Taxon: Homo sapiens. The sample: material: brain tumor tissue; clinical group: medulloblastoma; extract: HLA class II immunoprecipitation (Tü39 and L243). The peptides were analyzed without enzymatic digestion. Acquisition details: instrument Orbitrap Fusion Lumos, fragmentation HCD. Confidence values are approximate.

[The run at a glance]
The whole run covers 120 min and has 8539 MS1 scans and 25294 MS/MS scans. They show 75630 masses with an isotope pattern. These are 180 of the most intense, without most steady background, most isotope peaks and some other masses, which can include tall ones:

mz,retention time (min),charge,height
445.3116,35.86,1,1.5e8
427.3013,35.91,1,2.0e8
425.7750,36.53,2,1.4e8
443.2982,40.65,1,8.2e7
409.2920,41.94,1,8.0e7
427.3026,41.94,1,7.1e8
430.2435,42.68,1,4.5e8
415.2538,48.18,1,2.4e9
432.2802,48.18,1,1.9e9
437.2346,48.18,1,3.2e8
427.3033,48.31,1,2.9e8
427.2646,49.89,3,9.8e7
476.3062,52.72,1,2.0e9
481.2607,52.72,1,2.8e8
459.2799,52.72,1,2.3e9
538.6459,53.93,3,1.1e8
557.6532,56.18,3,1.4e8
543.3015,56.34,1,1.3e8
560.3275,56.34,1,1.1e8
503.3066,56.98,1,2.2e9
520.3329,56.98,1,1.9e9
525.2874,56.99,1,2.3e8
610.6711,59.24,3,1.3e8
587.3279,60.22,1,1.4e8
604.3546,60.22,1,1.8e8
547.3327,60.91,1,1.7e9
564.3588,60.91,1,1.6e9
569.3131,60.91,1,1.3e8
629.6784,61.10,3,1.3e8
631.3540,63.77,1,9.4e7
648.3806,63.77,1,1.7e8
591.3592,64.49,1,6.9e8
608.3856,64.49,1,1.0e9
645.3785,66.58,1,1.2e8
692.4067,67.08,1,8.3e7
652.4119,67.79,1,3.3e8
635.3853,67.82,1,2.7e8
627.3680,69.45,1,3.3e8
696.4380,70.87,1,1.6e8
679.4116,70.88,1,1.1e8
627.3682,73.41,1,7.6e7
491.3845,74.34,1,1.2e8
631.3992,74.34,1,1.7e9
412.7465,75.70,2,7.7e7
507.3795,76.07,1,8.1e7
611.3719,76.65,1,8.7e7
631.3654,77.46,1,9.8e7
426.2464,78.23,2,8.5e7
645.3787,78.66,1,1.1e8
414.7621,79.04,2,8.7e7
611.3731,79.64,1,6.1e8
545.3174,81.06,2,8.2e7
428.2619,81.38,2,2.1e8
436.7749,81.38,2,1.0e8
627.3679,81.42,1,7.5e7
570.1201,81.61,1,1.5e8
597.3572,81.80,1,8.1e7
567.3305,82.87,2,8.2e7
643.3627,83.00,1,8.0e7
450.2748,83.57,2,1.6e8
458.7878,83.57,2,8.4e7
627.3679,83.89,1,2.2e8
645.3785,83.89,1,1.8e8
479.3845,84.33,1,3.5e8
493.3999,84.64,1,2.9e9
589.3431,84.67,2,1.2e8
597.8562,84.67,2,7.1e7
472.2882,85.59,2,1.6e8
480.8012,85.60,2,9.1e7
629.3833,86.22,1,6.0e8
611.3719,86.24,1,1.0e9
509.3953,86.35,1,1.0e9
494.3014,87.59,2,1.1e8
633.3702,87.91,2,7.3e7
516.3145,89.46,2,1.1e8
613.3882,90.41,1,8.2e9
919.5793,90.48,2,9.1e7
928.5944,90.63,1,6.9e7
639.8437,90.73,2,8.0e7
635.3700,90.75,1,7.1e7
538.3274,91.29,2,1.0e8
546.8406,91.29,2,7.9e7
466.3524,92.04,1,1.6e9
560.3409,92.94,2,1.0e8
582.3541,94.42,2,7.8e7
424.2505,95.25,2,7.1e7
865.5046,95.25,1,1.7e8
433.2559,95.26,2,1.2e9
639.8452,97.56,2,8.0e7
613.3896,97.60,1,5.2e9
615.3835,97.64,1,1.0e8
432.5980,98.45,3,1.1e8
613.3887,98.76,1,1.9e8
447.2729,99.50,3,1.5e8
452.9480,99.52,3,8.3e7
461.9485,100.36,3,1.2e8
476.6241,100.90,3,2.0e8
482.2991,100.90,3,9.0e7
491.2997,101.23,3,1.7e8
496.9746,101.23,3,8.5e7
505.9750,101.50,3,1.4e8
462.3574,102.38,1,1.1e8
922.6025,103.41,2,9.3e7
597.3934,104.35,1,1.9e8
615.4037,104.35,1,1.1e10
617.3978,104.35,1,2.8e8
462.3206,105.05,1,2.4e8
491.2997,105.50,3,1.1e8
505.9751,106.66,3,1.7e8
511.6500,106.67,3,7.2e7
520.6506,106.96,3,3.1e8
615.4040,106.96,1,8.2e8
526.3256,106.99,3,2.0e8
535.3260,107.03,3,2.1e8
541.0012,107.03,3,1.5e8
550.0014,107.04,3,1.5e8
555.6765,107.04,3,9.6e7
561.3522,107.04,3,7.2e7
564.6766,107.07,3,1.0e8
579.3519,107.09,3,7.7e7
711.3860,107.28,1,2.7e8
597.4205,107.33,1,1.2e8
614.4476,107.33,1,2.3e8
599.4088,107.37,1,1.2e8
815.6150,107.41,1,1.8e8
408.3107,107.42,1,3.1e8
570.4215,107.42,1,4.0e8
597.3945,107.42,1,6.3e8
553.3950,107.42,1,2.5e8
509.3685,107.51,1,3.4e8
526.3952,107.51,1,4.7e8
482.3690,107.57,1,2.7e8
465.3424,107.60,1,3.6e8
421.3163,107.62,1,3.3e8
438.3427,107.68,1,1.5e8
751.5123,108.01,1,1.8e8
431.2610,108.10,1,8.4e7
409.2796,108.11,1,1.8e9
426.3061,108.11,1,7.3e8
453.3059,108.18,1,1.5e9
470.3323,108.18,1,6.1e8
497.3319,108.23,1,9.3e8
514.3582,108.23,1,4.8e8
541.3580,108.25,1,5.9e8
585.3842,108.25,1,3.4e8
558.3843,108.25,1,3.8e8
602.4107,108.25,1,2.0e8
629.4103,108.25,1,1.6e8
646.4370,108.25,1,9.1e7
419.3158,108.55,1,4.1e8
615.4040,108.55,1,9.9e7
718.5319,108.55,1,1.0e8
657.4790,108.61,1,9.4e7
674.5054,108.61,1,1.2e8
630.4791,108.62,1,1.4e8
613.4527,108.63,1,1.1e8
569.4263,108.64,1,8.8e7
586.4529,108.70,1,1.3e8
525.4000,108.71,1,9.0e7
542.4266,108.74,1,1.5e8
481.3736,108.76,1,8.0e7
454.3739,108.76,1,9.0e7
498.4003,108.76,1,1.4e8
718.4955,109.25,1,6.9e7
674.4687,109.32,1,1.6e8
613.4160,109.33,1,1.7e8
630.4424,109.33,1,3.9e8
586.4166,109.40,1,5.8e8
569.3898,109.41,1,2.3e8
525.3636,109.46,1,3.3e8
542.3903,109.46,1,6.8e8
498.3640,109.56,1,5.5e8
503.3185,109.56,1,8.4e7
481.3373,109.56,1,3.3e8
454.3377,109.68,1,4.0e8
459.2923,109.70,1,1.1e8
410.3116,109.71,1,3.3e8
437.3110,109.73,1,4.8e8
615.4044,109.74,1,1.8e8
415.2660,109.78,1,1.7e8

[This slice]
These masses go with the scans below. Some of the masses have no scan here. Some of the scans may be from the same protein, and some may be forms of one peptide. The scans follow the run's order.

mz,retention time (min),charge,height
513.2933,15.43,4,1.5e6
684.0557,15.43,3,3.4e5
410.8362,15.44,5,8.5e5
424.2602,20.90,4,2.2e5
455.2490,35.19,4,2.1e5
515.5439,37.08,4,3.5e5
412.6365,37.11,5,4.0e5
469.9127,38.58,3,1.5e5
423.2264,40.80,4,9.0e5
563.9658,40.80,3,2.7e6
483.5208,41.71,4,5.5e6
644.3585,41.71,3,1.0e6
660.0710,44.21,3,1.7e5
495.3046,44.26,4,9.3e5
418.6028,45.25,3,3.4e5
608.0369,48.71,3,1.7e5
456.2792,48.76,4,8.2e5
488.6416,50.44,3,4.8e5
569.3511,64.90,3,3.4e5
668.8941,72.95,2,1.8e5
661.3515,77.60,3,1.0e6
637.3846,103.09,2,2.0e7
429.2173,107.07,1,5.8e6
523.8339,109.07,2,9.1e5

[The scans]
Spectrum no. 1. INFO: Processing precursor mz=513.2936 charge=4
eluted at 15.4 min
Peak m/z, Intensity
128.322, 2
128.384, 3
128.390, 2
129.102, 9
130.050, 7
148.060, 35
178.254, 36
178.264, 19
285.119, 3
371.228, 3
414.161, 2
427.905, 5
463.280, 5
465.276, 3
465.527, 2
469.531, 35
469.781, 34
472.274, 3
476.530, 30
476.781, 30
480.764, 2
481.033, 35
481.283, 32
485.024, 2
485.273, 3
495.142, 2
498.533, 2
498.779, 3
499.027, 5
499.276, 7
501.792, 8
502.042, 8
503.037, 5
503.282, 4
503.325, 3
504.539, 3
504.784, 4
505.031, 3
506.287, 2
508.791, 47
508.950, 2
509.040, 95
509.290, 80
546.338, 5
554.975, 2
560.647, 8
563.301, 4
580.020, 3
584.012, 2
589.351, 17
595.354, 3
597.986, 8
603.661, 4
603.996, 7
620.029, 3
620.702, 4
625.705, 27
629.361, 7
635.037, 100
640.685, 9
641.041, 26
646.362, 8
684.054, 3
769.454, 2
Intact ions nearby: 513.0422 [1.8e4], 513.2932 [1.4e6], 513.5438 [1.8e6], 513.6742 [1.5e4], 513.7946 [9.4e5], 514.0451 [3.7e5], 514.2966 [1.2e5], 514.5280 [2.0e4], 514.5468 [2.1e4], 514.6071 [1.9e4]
Fragment ions: 148.06 is y1, 285.12 is y2, 414.16 is y3, 563.30 is y9^2+, 427.91 is y10^3+, 560.65 is y13^3+, 603.66 is y14^3+, 646.36 is y15^3+, 485.02 is y15^4+, 371.23 is b3, 769.45 is b6, 463.28 is b7^2+, 503.33 is b12^3+, 546.34 is b13^3+, 589.35 is b14^3+, 635.04 is b15^3+, 130.05 is y1-18, 508.79 is p-18^4+, 509.04 is p-17^4+, 684.05 is p^3+, 485.27 is y15^4+ iso1, 509.29 is p-17^4+ iso1, 604.00 is y14^3+ iso1
Best match: IKERIERVKKAREEHE
Confidence: 0.99

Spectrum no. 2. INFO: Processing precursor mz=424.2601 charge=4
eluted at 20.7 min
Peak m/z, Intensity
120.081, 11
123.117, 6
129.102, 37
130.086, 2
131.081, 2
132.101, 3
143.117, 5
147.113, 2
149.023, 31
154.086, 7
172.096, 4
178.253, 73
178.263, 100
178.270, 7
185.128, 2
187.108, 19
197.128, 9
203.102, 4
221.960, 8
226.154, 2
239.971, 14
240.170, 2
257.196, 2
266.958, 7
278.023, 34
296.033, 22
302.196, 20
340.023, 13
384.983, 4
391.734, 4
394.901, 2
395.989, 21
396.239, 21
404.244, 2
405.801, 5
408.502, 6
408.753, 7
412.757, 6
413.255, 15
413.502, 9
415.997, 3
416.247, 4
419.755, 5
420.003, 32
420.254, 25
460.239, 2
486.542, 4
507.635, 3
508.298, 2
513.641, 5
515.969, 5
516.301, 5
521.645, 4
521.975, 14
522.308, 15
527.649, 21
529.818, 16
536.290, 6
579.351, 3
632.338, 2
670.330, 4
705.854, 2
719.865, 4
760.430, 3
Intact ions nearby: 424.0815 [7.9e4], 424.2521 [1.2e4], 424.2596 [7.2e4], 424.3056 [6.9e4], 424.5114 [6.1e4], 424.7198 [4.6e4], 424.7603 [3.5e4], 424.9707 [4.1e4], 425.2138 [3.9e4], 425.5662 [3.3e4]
Fragment ions: -
Best match: no peptide assigned

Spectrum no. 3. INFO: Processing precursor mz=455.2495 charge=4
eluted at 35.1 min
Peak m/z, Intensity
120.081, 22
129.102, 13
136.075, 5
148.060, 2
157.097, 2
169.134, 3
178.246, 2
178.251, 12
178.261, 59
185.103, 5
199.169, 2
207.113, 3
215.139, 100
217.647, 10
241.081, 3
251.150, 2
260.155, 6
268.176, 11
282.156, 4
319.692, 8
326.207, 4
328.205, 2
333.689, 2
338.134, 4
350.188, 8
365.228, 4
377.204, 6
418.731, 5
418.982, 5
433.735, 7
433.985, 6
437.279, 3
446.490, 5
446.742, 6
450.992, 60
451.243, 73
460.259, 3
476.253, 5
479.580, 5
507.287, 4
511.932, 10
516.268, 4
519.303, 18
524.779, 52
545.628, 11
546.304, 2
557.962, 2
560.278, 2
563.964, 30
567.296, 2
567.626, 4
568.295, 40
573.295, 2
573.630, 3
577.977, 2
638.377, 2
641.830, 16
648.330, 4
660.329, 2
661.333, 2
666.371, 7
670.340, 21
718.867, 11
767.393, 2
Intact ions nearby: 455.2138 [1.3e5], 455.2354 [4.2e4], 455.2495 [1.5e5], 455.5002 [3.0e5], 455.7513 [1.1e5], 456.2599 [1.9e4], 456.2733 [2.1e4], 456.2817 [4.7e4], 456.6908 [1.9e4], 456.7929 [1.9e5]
Fragment ions: 148.06 is y1, 648.33 is y6, 476.25 is y8^2+, 524.78 is y9^2+, 350.19 is y9^3+, 568.30 is y10^2+, 641.83 is y11^2+, 670.34 is y12^2+, 718.87 is y13^2+, 479.58 is y13^3+, 767.39 is y14^2+, 511.93 is y14^3+, 563.96 is y15^3+, 516.27 is y9-17^2+, 661.33 is y12-18^2+, 268.18 is b2-17, 365.23 is b3-17, 519.30 is b5-17, 260.16 is b5-17^2+, 666.37 is b6-17, 333.69 is b6-17^2+, 377.20 is b7-17^2+, 450.99 is p-17^4+, 120.08 is imm. F, 451.24 is p-17^4+ iso1
Best match: KRPPGFSPFRSSRIGE
Confidence: 0.99

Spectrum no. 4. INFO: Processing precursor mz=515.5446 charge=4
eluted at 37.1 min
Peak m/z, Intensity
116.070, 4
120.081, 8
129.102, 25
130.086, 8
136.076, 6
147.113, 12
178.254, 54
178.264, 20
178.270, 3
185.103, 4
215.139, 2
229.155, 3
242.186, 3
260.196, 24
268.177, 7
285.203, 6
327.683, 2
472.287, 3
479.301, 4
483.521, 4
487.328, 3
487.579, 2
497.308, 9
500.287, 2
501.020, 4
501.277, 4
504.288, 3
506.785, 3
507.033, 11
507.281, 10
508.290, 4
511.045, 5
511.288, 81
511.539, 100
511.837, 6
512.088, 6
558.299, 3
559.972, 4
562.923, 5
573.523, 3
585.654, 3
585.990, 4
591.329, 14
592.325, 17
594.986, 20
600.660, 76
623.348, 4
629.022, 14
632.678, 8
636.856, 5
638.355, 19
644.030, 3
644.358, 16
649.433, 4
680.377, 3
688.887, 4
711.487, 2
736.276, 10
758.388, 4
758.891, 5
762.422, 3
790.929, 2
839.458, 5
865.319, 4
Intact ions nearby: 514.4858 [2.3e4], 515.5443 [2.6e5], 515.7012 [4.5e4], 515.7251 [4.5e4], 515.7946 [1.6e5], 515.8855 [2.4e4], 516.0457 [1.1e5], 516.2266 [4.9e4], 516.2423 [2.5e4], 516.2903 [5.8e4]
Against scan 3, the neutral mass is about 241.18 Da heavier. Shifted by that mass, divided by the ion's charge: that scan's y10^2+ to 688.89 (y12^2+ here), y11^2+ to 762.42 (y13^2+ here), y12^2+ to 790.93 (y14^2+ here), y13^2+ to 839.46 (y15^2+ here), y13^3+ to 559.97 (y15^3+ here).
Fragment ions: 147.11 is y1, 260.20 is y2, 688.89 is y12^2+, 762.42 is y13^2+, 790.93 is y14^2+, 839.46 is y15^2+, 559.97 is y15^3+, 592.33 is y16^3+, 644.36 is y17^3+, 483.52 is y17^4+, 285.20 is b2, 600.66 is b16^3+, 638.36 is b17^3+, 129.10 is y1-18, 130.09 is y1-17, 242.19 is y2-18, 636.86 is y11-17^2+, 680.38 is y12-17^2+, 268.18 is b2-17, 511.05 is p-18^4+, 511.29 is p-17^4+, 120.08 is imm. F, 511.54 is p-17^4+ iso1
Best match: KRPPGFSPFRSSRIGEIK
Confidence: 0.90

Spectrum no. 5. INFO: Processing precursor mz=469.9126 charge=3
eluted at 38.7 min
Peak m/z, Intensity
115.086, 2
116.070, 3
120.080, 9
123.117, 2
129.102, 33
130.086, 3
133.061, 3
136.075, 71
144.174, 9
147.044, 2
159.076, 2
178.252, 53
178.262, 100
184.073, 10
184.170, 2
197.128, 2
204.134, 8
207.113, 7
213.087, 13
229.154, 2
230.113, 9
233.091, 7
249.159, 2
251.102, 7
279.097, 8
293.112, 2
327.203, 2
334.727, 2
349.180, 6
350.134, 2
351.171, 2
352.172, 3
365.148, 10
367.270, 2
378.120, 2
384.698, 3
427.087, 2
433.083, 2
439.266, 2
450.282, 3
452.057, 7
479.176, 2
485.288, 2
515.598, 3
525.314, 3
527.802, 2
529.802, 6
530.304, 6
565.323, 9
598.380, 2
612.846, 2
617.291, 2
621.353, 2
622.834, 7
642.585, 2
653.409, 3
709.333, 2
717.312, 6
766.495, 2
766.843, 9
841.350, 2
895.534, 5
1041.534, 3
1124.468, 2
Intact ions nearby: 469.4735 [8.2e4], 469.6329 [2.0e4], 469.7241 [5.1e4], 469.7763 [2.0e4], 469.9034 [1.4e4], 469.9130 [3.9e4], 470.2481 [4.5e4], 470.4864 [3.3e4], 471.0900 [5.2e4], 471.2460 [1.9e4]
Fragment ions: 204.13 is y2, 525.31 is y5, 653.41 is y6, 766.50 is y7, 895.53 is y8, 529.80 is y9^2+, 565.32 is y10^2+, 622.83 is y11^2+, 279.10 is b2, 350.13 is b3, 439.27 is y8-18^2+, 251.10 is a2, 450.28 is internal LKHA, 479.18 is internal DAYE, 136.08 is imm. Y, 530.30 is y9^2+ iso1
Best match: YDAYELKHALKG
Confidence: 0.99

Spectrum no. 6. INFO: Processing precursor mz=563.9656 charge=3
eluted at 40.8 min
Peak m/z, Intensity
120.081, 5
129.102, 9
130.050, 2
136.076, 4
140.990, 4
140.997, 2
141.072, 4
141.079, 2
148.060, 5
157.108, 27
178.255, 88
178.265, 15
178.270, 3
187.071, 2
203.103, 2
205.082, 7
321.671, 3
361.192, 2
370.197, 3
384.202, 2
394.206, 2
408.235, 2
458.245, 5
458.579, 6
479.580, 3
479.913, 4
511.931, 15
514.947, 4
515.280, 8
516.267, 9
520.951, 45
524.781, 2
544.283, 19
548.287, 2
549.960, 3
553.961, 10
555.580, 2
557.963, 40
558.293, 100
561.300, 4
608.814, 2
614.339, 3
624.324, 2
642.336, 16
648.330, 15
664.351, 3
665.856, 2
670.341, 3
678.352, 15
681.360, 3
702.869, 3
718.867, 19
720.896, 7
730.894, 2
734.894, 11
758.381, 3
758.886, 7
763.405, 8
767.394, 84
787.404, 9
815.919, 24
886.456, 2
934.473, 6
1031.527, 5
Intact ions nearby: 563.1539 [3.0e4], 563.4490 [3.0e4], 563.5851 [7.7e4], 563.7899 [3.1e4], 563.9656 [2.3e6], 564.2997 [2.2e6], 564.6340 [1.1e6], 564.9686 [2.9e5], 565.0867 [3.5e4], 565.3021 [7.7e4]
Compared with scan 3, this peptide measures about 128.09 Da lighter. Shared peaks include scan 3's y1, y6, y9^2+, y12^2+, y13^2+, y13^3+, y14^2+ and y14^3+.
Fragment ions: 148.06 is y1, 205.08 is y2, 561.30 is y5, 648.33 is y6, 524.78 is y9^2+, 670.34 is y12^2+, 718.87 is y13^2+, 479.58 is y13^3+, 767.39 is y14^2+, 511.93 is y14^3+, 408.24 is b4, 642.34 is b6, 321.67 is b6^2+, 370.20 is b7^2+, 886.46 is b8, 608.81 is b11^2+, 130.05 is y1-18, 187.07 is y2-18, 787.40 is y7-17, 394.21 is y7-17^2+, 934.47 is y8-17, 1031.53 is y9-17, 516.27 is y9-17^2+, 758.38 is y14-18^2+, 758.89 is y14-17^2+, 624.32 is b6-18, 361.19 is b7-18^2+, 678.35 is b12-17^2+, 734.89 is b13-17^2+, 763.41 is b14-17^2+, 614.34 is a6, 557.96 is p-18^3+, 558.29 is p-17^3+, 120.08 is imm. F, 479.91 is y13^3+ iso1
Best match: RPPGFSPFRSSRIGE
Confidence: 0.99

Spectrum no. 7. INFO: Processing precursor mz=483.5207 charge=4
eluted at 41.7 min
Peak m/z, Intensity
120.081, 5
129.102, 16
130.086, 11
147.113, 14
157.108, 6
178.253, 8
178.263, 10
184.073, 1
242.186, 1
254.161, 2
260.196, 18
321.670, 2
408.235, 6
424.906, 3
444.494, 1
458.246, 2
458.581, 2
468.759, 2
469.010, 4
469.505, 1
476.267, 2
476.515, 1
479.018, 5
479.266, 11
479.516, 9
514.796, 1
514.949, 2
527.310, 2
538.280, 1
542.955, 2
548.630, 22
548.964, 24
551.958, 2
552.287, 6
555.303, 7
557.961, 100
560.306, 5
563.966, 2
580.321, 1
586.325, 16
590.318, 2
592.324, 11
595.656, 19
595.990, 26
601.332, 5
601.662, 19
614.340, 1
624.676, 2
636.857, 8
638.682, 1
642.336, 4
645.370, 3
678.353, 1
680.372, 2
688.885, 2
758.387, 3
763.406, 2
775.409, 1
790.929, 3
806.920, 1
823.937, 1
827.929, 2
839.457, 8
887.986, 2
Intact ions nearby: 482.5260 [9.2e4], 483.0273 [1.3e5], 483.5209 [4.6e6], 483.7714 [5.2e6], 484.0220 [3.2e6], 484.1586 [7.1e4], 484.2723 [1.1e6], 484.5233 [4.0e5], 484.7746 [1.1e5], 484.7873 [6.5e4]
Compared with scan 4, the neutral mass is about 128.10 Da lighter. Shared peaks include scan 4's y1, y2, y12^2+, y14^2+, y15^2+ and y16^3+. Shifted by that mass, divided by the ion's charge: that scan's b16^3+ to 557.96 (b15^3+ here), b17^3+ to 595.66 (b16^3+ here).
Fragment ions: 147.11 is y1, 260.20 is y2, 645.37 is y11^2+, 688.89 is y12^2+, 790.93 is y14^2+, 839.46 is y15^2+, 887.99 is y16^2+, 592.32 is y16^3+, 444.49 is y16^4+, 254.16 is b2, 408.24 is b4, 555.30 is b5, 642.34 is b6, 321.67 is b6^2+, 458.25 is b12^3+, 514.95 is b14^3+, 557.96 is b15^3+, 595.66 is b16^3+, 129.10 is y1-18, 130.09 is y1-17, 242.19 is y2-18, 514.80 is y9-17^2+, 636.86 is y11-17^2+, 680.37 is y12-17^2+, 538.28 is b5-17, 678.35 is b12-17^2+, 763.41 is b14-17^2+, 827.93 is b15-17^2+, 527.31 is a5, 614.34 is a6, 479.02 is p-18^4+, 479.27 is p-17^4+, 120.08 is imm. F, 458.58 is b12^3+ iso1, 479.52 is p-17^4+ iso1, 595.99 is b16^3+ iso1
Best match: RPPGFSPFRSSRIGEIK
Confidence: 0.99

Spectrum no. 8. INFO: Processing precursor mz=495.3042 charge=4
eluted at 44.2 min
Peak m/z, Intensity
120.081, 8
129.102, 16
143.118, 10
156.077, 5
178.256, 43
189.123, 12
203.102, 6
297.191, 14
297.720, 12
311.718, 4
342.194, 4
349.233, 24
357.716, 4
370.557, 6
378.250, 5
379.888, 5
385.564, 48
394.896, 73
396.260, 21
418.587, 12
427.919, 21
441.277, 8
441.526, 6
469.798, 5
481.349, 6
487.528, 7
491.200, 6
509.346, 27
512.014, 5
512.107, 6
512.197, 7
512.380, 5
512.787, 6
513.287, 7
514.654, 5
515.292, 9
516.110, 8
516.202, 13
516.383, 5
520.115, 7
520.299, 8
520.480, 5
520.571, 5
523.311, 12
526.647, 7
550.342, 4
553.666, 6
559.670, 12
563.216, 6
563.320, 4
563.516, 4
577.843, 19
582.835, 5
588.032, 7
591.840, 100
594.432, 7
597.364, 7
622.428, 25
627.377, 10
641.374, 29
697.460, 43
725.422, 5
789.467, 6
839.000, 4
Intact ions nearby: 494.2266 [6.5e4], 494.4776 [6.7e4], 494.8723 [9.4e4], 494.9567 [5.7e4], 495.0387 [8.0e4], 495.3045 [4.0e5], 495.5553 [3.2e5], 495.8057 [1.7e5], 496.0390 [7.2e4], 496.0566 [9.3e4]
Fragment ions: 189.12 is y2, 697.46 is y7, 349.23 is y7^2+, 515.29 is b4, 357.72 is b6^2+, 523.31 is b9^2+, 591.84 is b10^2+, 394.90 is b10^3+, 641.37 is b11^2+, 427.92 is b11^3+, 725.42 is b13^2+, 789.47 is b14^2+, 526.65 is b14^3+, 839.00 is b15^2+, 559.67 is b15^3+, 582.84 is b10-18^2+, 297.19 is internal PAK, 396.26 is internal VPAK, 509.35 is internal PAKVI, 622.43 is internal PAKVII, 120.08 is imm. F
Best match: RKTEAKAFLHVPAKVIIG
Confidence: 0.99

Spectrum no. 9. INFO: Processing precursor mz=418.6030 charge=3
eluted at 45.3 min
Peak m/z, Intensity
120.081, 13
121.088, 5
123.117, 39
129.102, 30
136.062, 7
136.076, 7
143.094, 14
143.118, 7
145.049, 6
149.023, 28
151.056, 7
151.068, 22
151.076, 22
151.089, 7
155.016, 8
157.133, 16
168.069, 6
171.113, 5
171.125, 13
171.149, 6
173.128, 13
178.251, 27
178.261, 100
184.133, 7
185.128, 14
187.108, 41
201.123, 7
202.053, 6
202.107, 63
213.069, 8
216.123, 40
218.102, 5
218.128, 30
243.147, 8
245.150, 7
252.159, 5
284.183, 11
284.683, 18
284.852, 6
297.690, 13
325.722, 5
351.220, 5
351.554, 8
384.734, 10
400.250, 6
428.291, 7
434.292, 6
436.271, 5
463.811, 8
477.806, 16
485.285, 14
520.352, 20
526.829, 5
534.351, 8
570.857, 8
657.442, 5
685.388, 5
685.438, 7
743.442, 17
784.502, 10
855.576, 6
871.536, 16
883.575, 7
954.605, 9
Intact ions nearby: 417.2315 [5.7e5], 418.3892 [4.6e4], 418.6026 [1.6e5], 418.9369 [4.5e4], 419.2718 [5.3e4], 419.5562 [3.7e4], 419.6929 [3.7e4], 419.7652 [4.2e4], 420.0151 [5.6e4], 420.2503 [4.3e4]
Fragment ions: 187.11 is y2, 743.44 is y7, 871.54 is y8, 436.27 is y8^2+, 570.86 is y11^2+, 185.13 is b2, 434.29 is b8^2+, 954.61 is b9, 477.81 is b9^2+, 534.35 is b10^2+, 526.83 is y10-17^2+, 157.13 is a2
Best match: LAVVKSIRSIPA
Confidence: 0.99

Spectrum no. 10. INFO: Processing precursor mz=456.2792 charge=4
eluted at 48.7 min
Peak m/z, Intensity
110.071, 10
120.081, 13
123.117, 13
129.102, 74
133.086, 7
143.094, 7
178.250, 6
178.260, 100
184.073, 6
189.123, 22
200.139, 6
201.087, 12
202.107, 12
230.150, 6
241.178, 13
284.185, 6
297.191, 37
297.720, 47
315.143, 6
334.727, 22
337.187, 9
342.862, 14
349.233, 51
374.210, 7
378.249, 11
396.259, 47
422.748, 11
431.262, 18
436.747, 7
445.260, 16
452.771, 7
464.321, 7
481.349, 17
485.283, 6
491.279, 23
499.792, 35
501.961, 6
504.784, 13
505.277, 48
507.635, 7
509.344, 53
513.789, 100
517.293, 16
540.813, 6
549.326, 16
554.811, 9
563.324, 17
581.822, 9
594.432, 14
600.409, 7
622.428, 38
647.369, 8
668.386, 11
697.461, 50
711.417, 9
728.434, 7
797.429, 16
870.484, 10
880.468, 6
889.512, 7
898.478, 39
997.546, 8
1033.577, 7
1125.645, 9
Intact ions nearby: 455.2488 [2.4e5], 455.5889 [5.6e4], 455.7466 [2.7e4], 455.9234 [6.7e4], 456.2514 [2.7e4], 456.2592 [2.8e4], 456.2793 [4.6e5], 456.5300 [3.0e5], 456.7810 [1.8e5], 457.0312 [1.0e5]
Relative to scan 8, the neutral mass is about 156.10 Da lighter. The peaks in common include scan 8's y2, y7 and y7^2+. Shifted by that mass, divided by the ion's charge: scan 8's b9^2+ to 445.26 (b8^2+ here), b10^2+ to 513.79 (b9^2+ here), b10^3+ to 342.86 (b9^3+ here), b11^2+ to 563.32 (b10^2+ here), b13^2+ to 647.37 (b12^2+ here).
Fragment ions: 189.12 is y2, 600.41 is y6, 697.46 is y7, 349.23 is y7^2+, 230.15 is b2, 889.51 is b8, 445.26 is b8^2+, 513.79 is b9^2+, 342.86 is b9^3+, 1125.65 is b10, 563.32 is b10^2+, 647.37 is b12^2+, 711.42 is b13^2+, 507.64 is b14^3+, 436.75 is b8-17^2+, 504.78 is b9-18^2+, 505.28 is b9-17^2+, 554.81 is b10-17^2+, 297.19 is internal PAK, 396.26 is internal VPAK, 509.34 is internal PAKVI, 622.43 is internal PAKVII, 110.07 is imm. H, 120.08 is imm. F
Best match: KTEAKAFLHVPAKVIIG
Confidence: 0.99

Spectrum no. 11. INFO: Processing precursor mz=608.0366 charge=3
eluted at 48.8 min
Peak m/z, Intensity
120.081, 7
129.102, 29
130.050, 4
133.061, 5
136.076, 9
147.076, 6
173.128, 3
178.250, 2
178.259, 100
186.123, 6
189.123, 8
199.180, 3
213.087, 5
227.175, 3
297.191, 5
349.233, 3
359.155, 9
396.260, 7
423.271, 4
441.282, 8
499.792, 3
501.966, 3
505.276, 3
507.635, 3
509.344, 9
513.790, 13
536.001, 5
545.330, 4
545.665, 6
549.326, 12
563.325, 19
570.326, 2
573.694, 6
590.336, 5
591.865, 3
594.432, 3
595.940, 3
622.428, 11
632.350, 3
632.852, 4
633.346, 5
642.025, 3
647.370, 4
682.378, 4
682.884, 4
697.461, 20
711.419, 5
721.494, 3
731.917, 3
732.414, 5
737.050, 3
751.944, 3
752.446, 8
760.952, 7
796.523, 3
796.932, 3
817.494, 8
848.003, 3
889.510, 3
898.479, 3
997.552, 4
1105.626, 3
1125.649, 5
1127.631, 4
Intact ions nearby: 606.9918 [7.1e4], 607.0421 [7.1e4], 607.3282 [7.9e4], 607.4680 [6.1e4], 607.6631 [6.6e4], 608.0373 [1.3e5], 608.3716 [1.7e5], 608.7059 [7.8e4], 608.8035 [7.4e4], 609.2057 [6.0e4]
Same neutral mass as scan 10, in a different charge state and at about the same time. Shared peaks include scan 10's b9^2+, b10, b10^2+, b12^2+, b13^2+, y2, y7 and y7^2+.
Fragment ions: 189.12 is y2, 697.46 is y7, 349.23 is y7^2+, 796.52 is y8, 889.51 is b8, 513.79 is b9^2+, 1125.65 is b10, 563.33 is b10^2+, 647.37 is b12^2+, 711.42 is b13^2+, 760.95 is b14^2+, 817.49 is b15^2+, 505.28 is b9-17^2+, 751.94 is b14-18^2+, 752.45 is b14-17^2+, 297.19 is internal PAK, 396.26 is internal VPAK, 509.34 is internal PAKVI, 622.43 is internal PAKVII, 120.08 is imm. F
Best match: KTEAKAFLHVPAKVIIG
Confidence: 0.90

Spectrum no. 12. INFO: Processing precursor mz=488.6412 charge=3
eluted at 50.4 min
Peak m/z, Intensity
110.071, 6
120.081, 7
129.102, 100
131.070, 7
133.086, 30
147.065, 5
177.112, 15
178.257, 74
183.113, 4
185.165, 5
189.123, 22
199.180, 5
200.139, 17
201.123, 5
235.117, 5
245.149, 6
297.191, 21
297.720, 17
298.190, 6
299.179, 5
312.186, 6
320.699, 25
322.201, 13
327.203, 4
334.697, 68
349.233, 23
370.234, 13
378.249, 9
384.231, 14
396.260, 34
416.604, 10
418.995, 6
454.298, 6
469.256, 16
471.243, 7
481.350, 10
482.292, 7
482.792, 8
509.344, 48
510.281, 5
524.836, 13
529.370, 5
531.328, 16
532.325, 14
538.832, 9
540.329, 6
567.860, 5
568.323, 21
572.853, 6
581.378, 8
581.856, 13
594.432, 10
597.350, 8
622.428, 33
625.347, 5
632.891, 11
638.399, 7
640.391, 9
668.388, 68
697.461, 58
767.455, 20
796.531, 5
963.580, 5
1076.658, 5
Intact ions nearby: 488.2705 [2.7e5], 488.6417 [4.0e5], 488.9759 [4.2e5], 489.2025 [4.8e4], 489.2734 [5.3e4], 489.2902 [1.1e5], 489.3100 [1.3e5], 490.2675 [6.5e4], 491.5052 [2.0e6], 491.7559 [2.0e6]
Against scan 10, the neutral mass is about 358.19 Da lighter. Shared peaks include that scan's y2, y7 and y7^2+. Shifted by that mass, divided by the ion's charge: that scan's b8 to 531.33 (b5 here), b9^2+ to 334.70 (b6^2+ here), b10 to 767.46 (b7 here), b10^2+ to 384.23 (b7^2+ here), b13^2+ to 532.33 (b10^2+ here).
Fragment ions: 189.12 is y2, 529.37 is y5, 697.46 is y7, 349.23 is y7^2+, 796.53 is y8, 632.89 is y12^2+, 200.14 is b2, 531.33 is b5, 668.39 is b6, 334.70 is b6^2+, 767.46 is b7, 384.23 is b7^2+, 532.33 is b10^2+, 581.86 is b11^2+, 638.40 is b12^2+, 183.11 is b2-17, 572.85 is b11-18^2+, 640.39 is a6, 297.19 is internal PAK, 396.26 is internal VPAK, 469.26 is internal AFLH, 509.34 is internal PAKVI, 622.43 is internal PAKVII, 110.07 is imm. H, 120.08 is imm. F
Best match: AKAFLHVPAKVIIG
Confidence: 0.99

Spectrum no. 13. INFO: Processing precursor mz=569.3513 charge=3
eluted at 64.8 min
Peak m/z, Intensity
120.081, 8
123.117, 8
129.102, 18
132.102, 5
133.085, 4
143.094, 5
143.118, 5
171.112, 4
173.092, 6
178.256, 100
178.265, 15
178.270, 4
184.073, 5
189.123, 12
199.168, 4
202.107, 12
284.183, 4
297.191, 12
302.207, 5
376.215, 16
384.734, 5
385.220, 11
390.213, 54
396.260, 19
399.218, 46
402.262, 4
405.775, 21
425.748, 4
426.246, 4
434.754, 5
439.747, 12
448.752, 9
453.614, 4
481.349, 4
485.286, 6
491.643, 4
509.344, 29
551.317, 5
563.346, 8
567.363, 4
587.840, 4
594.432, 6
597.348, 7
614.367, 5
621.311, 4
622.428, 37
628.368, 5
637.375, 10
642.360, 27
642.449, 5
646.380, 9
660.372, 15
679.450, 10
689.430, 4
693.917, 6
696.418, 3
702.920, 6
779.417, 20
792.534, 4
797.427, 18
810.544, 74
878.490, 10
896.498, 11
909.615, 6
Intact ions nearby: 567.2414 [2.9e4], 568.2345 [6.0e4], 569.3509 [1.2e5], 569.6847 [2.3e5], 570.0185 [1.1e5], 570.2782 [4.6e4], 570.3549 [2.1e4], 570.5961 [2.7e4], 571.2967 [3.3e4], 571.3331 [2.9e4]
Fragment ions: 132.10 is y1, 189.12 is y2, 302.21 is y3, 642.45 is y6, 810.54 is y8, 405.78 is y8^2+, 909.62 is y9, 689.43 is y13^2+, 660.37 is b6, 797.43 is b7, 399.22 is b7^2+, 896.50 is b8, 448.75 is b8^2+, 646.38 is b12^2+, 702.92 is b13^2+, 171.11 is y2-18, 642.36 is b6-18, 779.42 is b7-18, 390.21 is b7-18^2+, 878.49 is b8-18, 439.75 is b8-18^2+, 587.84 is b11-18^2+, 637.38 is b12-18^2+, 693.92 is b13-18^2+, 173.09 is a2, 563.35 is p-18^3+, 297.19 is internal PAK, 396.26 is internal VPAK, 509.34 is internal PAKVI, 622.43 is internal PAKVII, 120.08 is imm. F
Best match: EAKAFLHVPAKVIIGL
Confidence: 0.99

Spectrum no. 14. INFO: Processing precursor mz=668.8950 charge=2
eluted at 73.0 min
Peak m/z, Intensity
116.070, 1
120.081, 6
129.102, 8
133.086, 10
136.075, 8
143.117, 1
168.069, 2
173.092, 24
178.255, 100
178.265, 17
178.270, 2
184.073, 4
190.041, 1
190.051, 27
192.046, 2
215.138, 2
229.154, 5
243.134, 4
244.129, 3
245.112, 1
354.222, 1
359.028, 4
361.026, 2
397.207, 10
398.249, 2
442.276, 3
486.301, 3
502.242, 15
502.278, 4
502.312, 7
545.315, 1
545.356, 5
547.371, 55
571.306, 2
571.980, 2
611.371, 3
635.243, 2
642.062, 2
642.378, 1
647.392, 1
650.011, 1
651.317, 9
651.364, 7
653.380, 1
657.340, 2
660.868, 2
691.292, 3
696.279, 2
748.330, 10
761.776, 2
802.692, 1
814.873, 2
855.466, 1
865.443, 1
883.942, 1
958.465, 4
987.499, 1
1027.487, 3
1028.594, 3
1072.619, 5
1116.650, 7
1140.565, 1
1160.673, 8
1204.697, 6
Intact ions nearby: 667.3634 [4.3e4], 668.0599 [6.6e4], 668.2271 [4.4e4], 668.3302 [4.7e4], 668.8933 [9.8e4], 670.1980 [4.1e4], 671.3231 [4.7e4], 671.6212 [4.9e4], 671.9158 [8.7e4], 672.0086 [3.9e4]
Fragment ions: -
Best match: no reliable match

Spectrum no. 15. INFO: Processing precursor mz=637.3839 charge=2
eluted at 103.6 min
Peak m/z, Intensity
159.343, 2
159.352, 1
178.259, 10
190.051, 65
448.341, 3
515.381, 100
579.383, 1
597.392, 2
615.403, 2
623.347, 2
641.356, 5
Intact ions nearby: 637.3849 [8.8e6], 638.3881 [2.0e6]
Fragment ions: -
Best match: no peptide assigned

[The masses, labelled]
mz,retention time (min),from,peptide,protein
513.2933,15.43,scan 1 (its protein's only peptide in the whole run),IKERIERVKKAREEHE,ST13 (rests on one peptide)
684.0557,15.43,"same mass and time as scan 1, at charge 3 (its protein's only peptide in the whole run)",IKERIERVKKAREEHE,ST13 (rests on one peptide)
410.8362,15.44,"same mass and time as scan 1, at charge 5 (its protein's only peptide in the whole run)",IKERIERVKKAREEHE,ST13 (rests on one peptide)
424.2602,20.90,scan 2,unassigned,-
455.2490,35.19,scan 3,KRPPGFSPFRSSRIGE,KNG1
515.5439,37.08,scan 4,KRPPGFSPFRSSRIGEIK,KNG1
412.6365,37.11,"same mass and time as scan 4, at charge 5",KRPPGFSPFRSSRIGEIK,KNG1
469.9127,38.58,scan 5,YDAYELKHALKG,ANXA5
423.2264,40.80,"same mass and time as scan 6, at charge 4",RPPGFSPFRSSRIGE,KNG1
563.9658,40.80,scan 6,RPPGFSPFRSSRIGE,KNG1
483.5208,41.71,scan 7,RPPGFSPFRSSRIGEIK,KNG1
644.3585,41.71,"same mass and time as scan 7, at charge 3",RPPGFSPFRSSRIGEIK,KNG1
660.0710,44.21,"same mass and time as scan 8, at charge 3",RKTEAKAFLHVPAKVIIG,NID1
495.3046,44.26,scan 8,RKTEAKAFLHVPAKVIIG,NID1
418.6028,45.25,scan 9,LAVVKSIRSIPA,ANXA5
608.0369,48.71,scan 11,KTEAKAFLHVPAKVIIG,NID1
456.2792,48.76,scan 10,KTEAKAFLHVPAKVIIG,NID1
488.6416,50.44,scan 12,AKAFLHVPAKVIIG,NID1
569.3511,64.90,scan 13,EAKAFLHVPAKVIIGL,NID1
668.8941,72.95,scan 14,unassigned,-
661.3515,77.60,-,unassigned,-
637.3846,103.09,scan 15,unassigned,-
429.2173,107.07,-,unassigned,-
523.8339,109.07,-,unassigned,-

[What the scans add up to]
- Scans 3, 4, 6 and 7: 4 peptides of Kininogen-1 (KNG1, P01042). These scans cover residues 380-397 of its 644 residues.
- Scans 5 and 9: 2 peptides of Annexin A5 (ANXA5, P08758). These scans cover residues 91-102 and 238-249 of its 320 residues.
- Scans 8, 10, 11, 12 and 13: 4 peptides of Nidogen-1 (NID1, P14543). These scans cover residues 965-983 of its 1247 residues.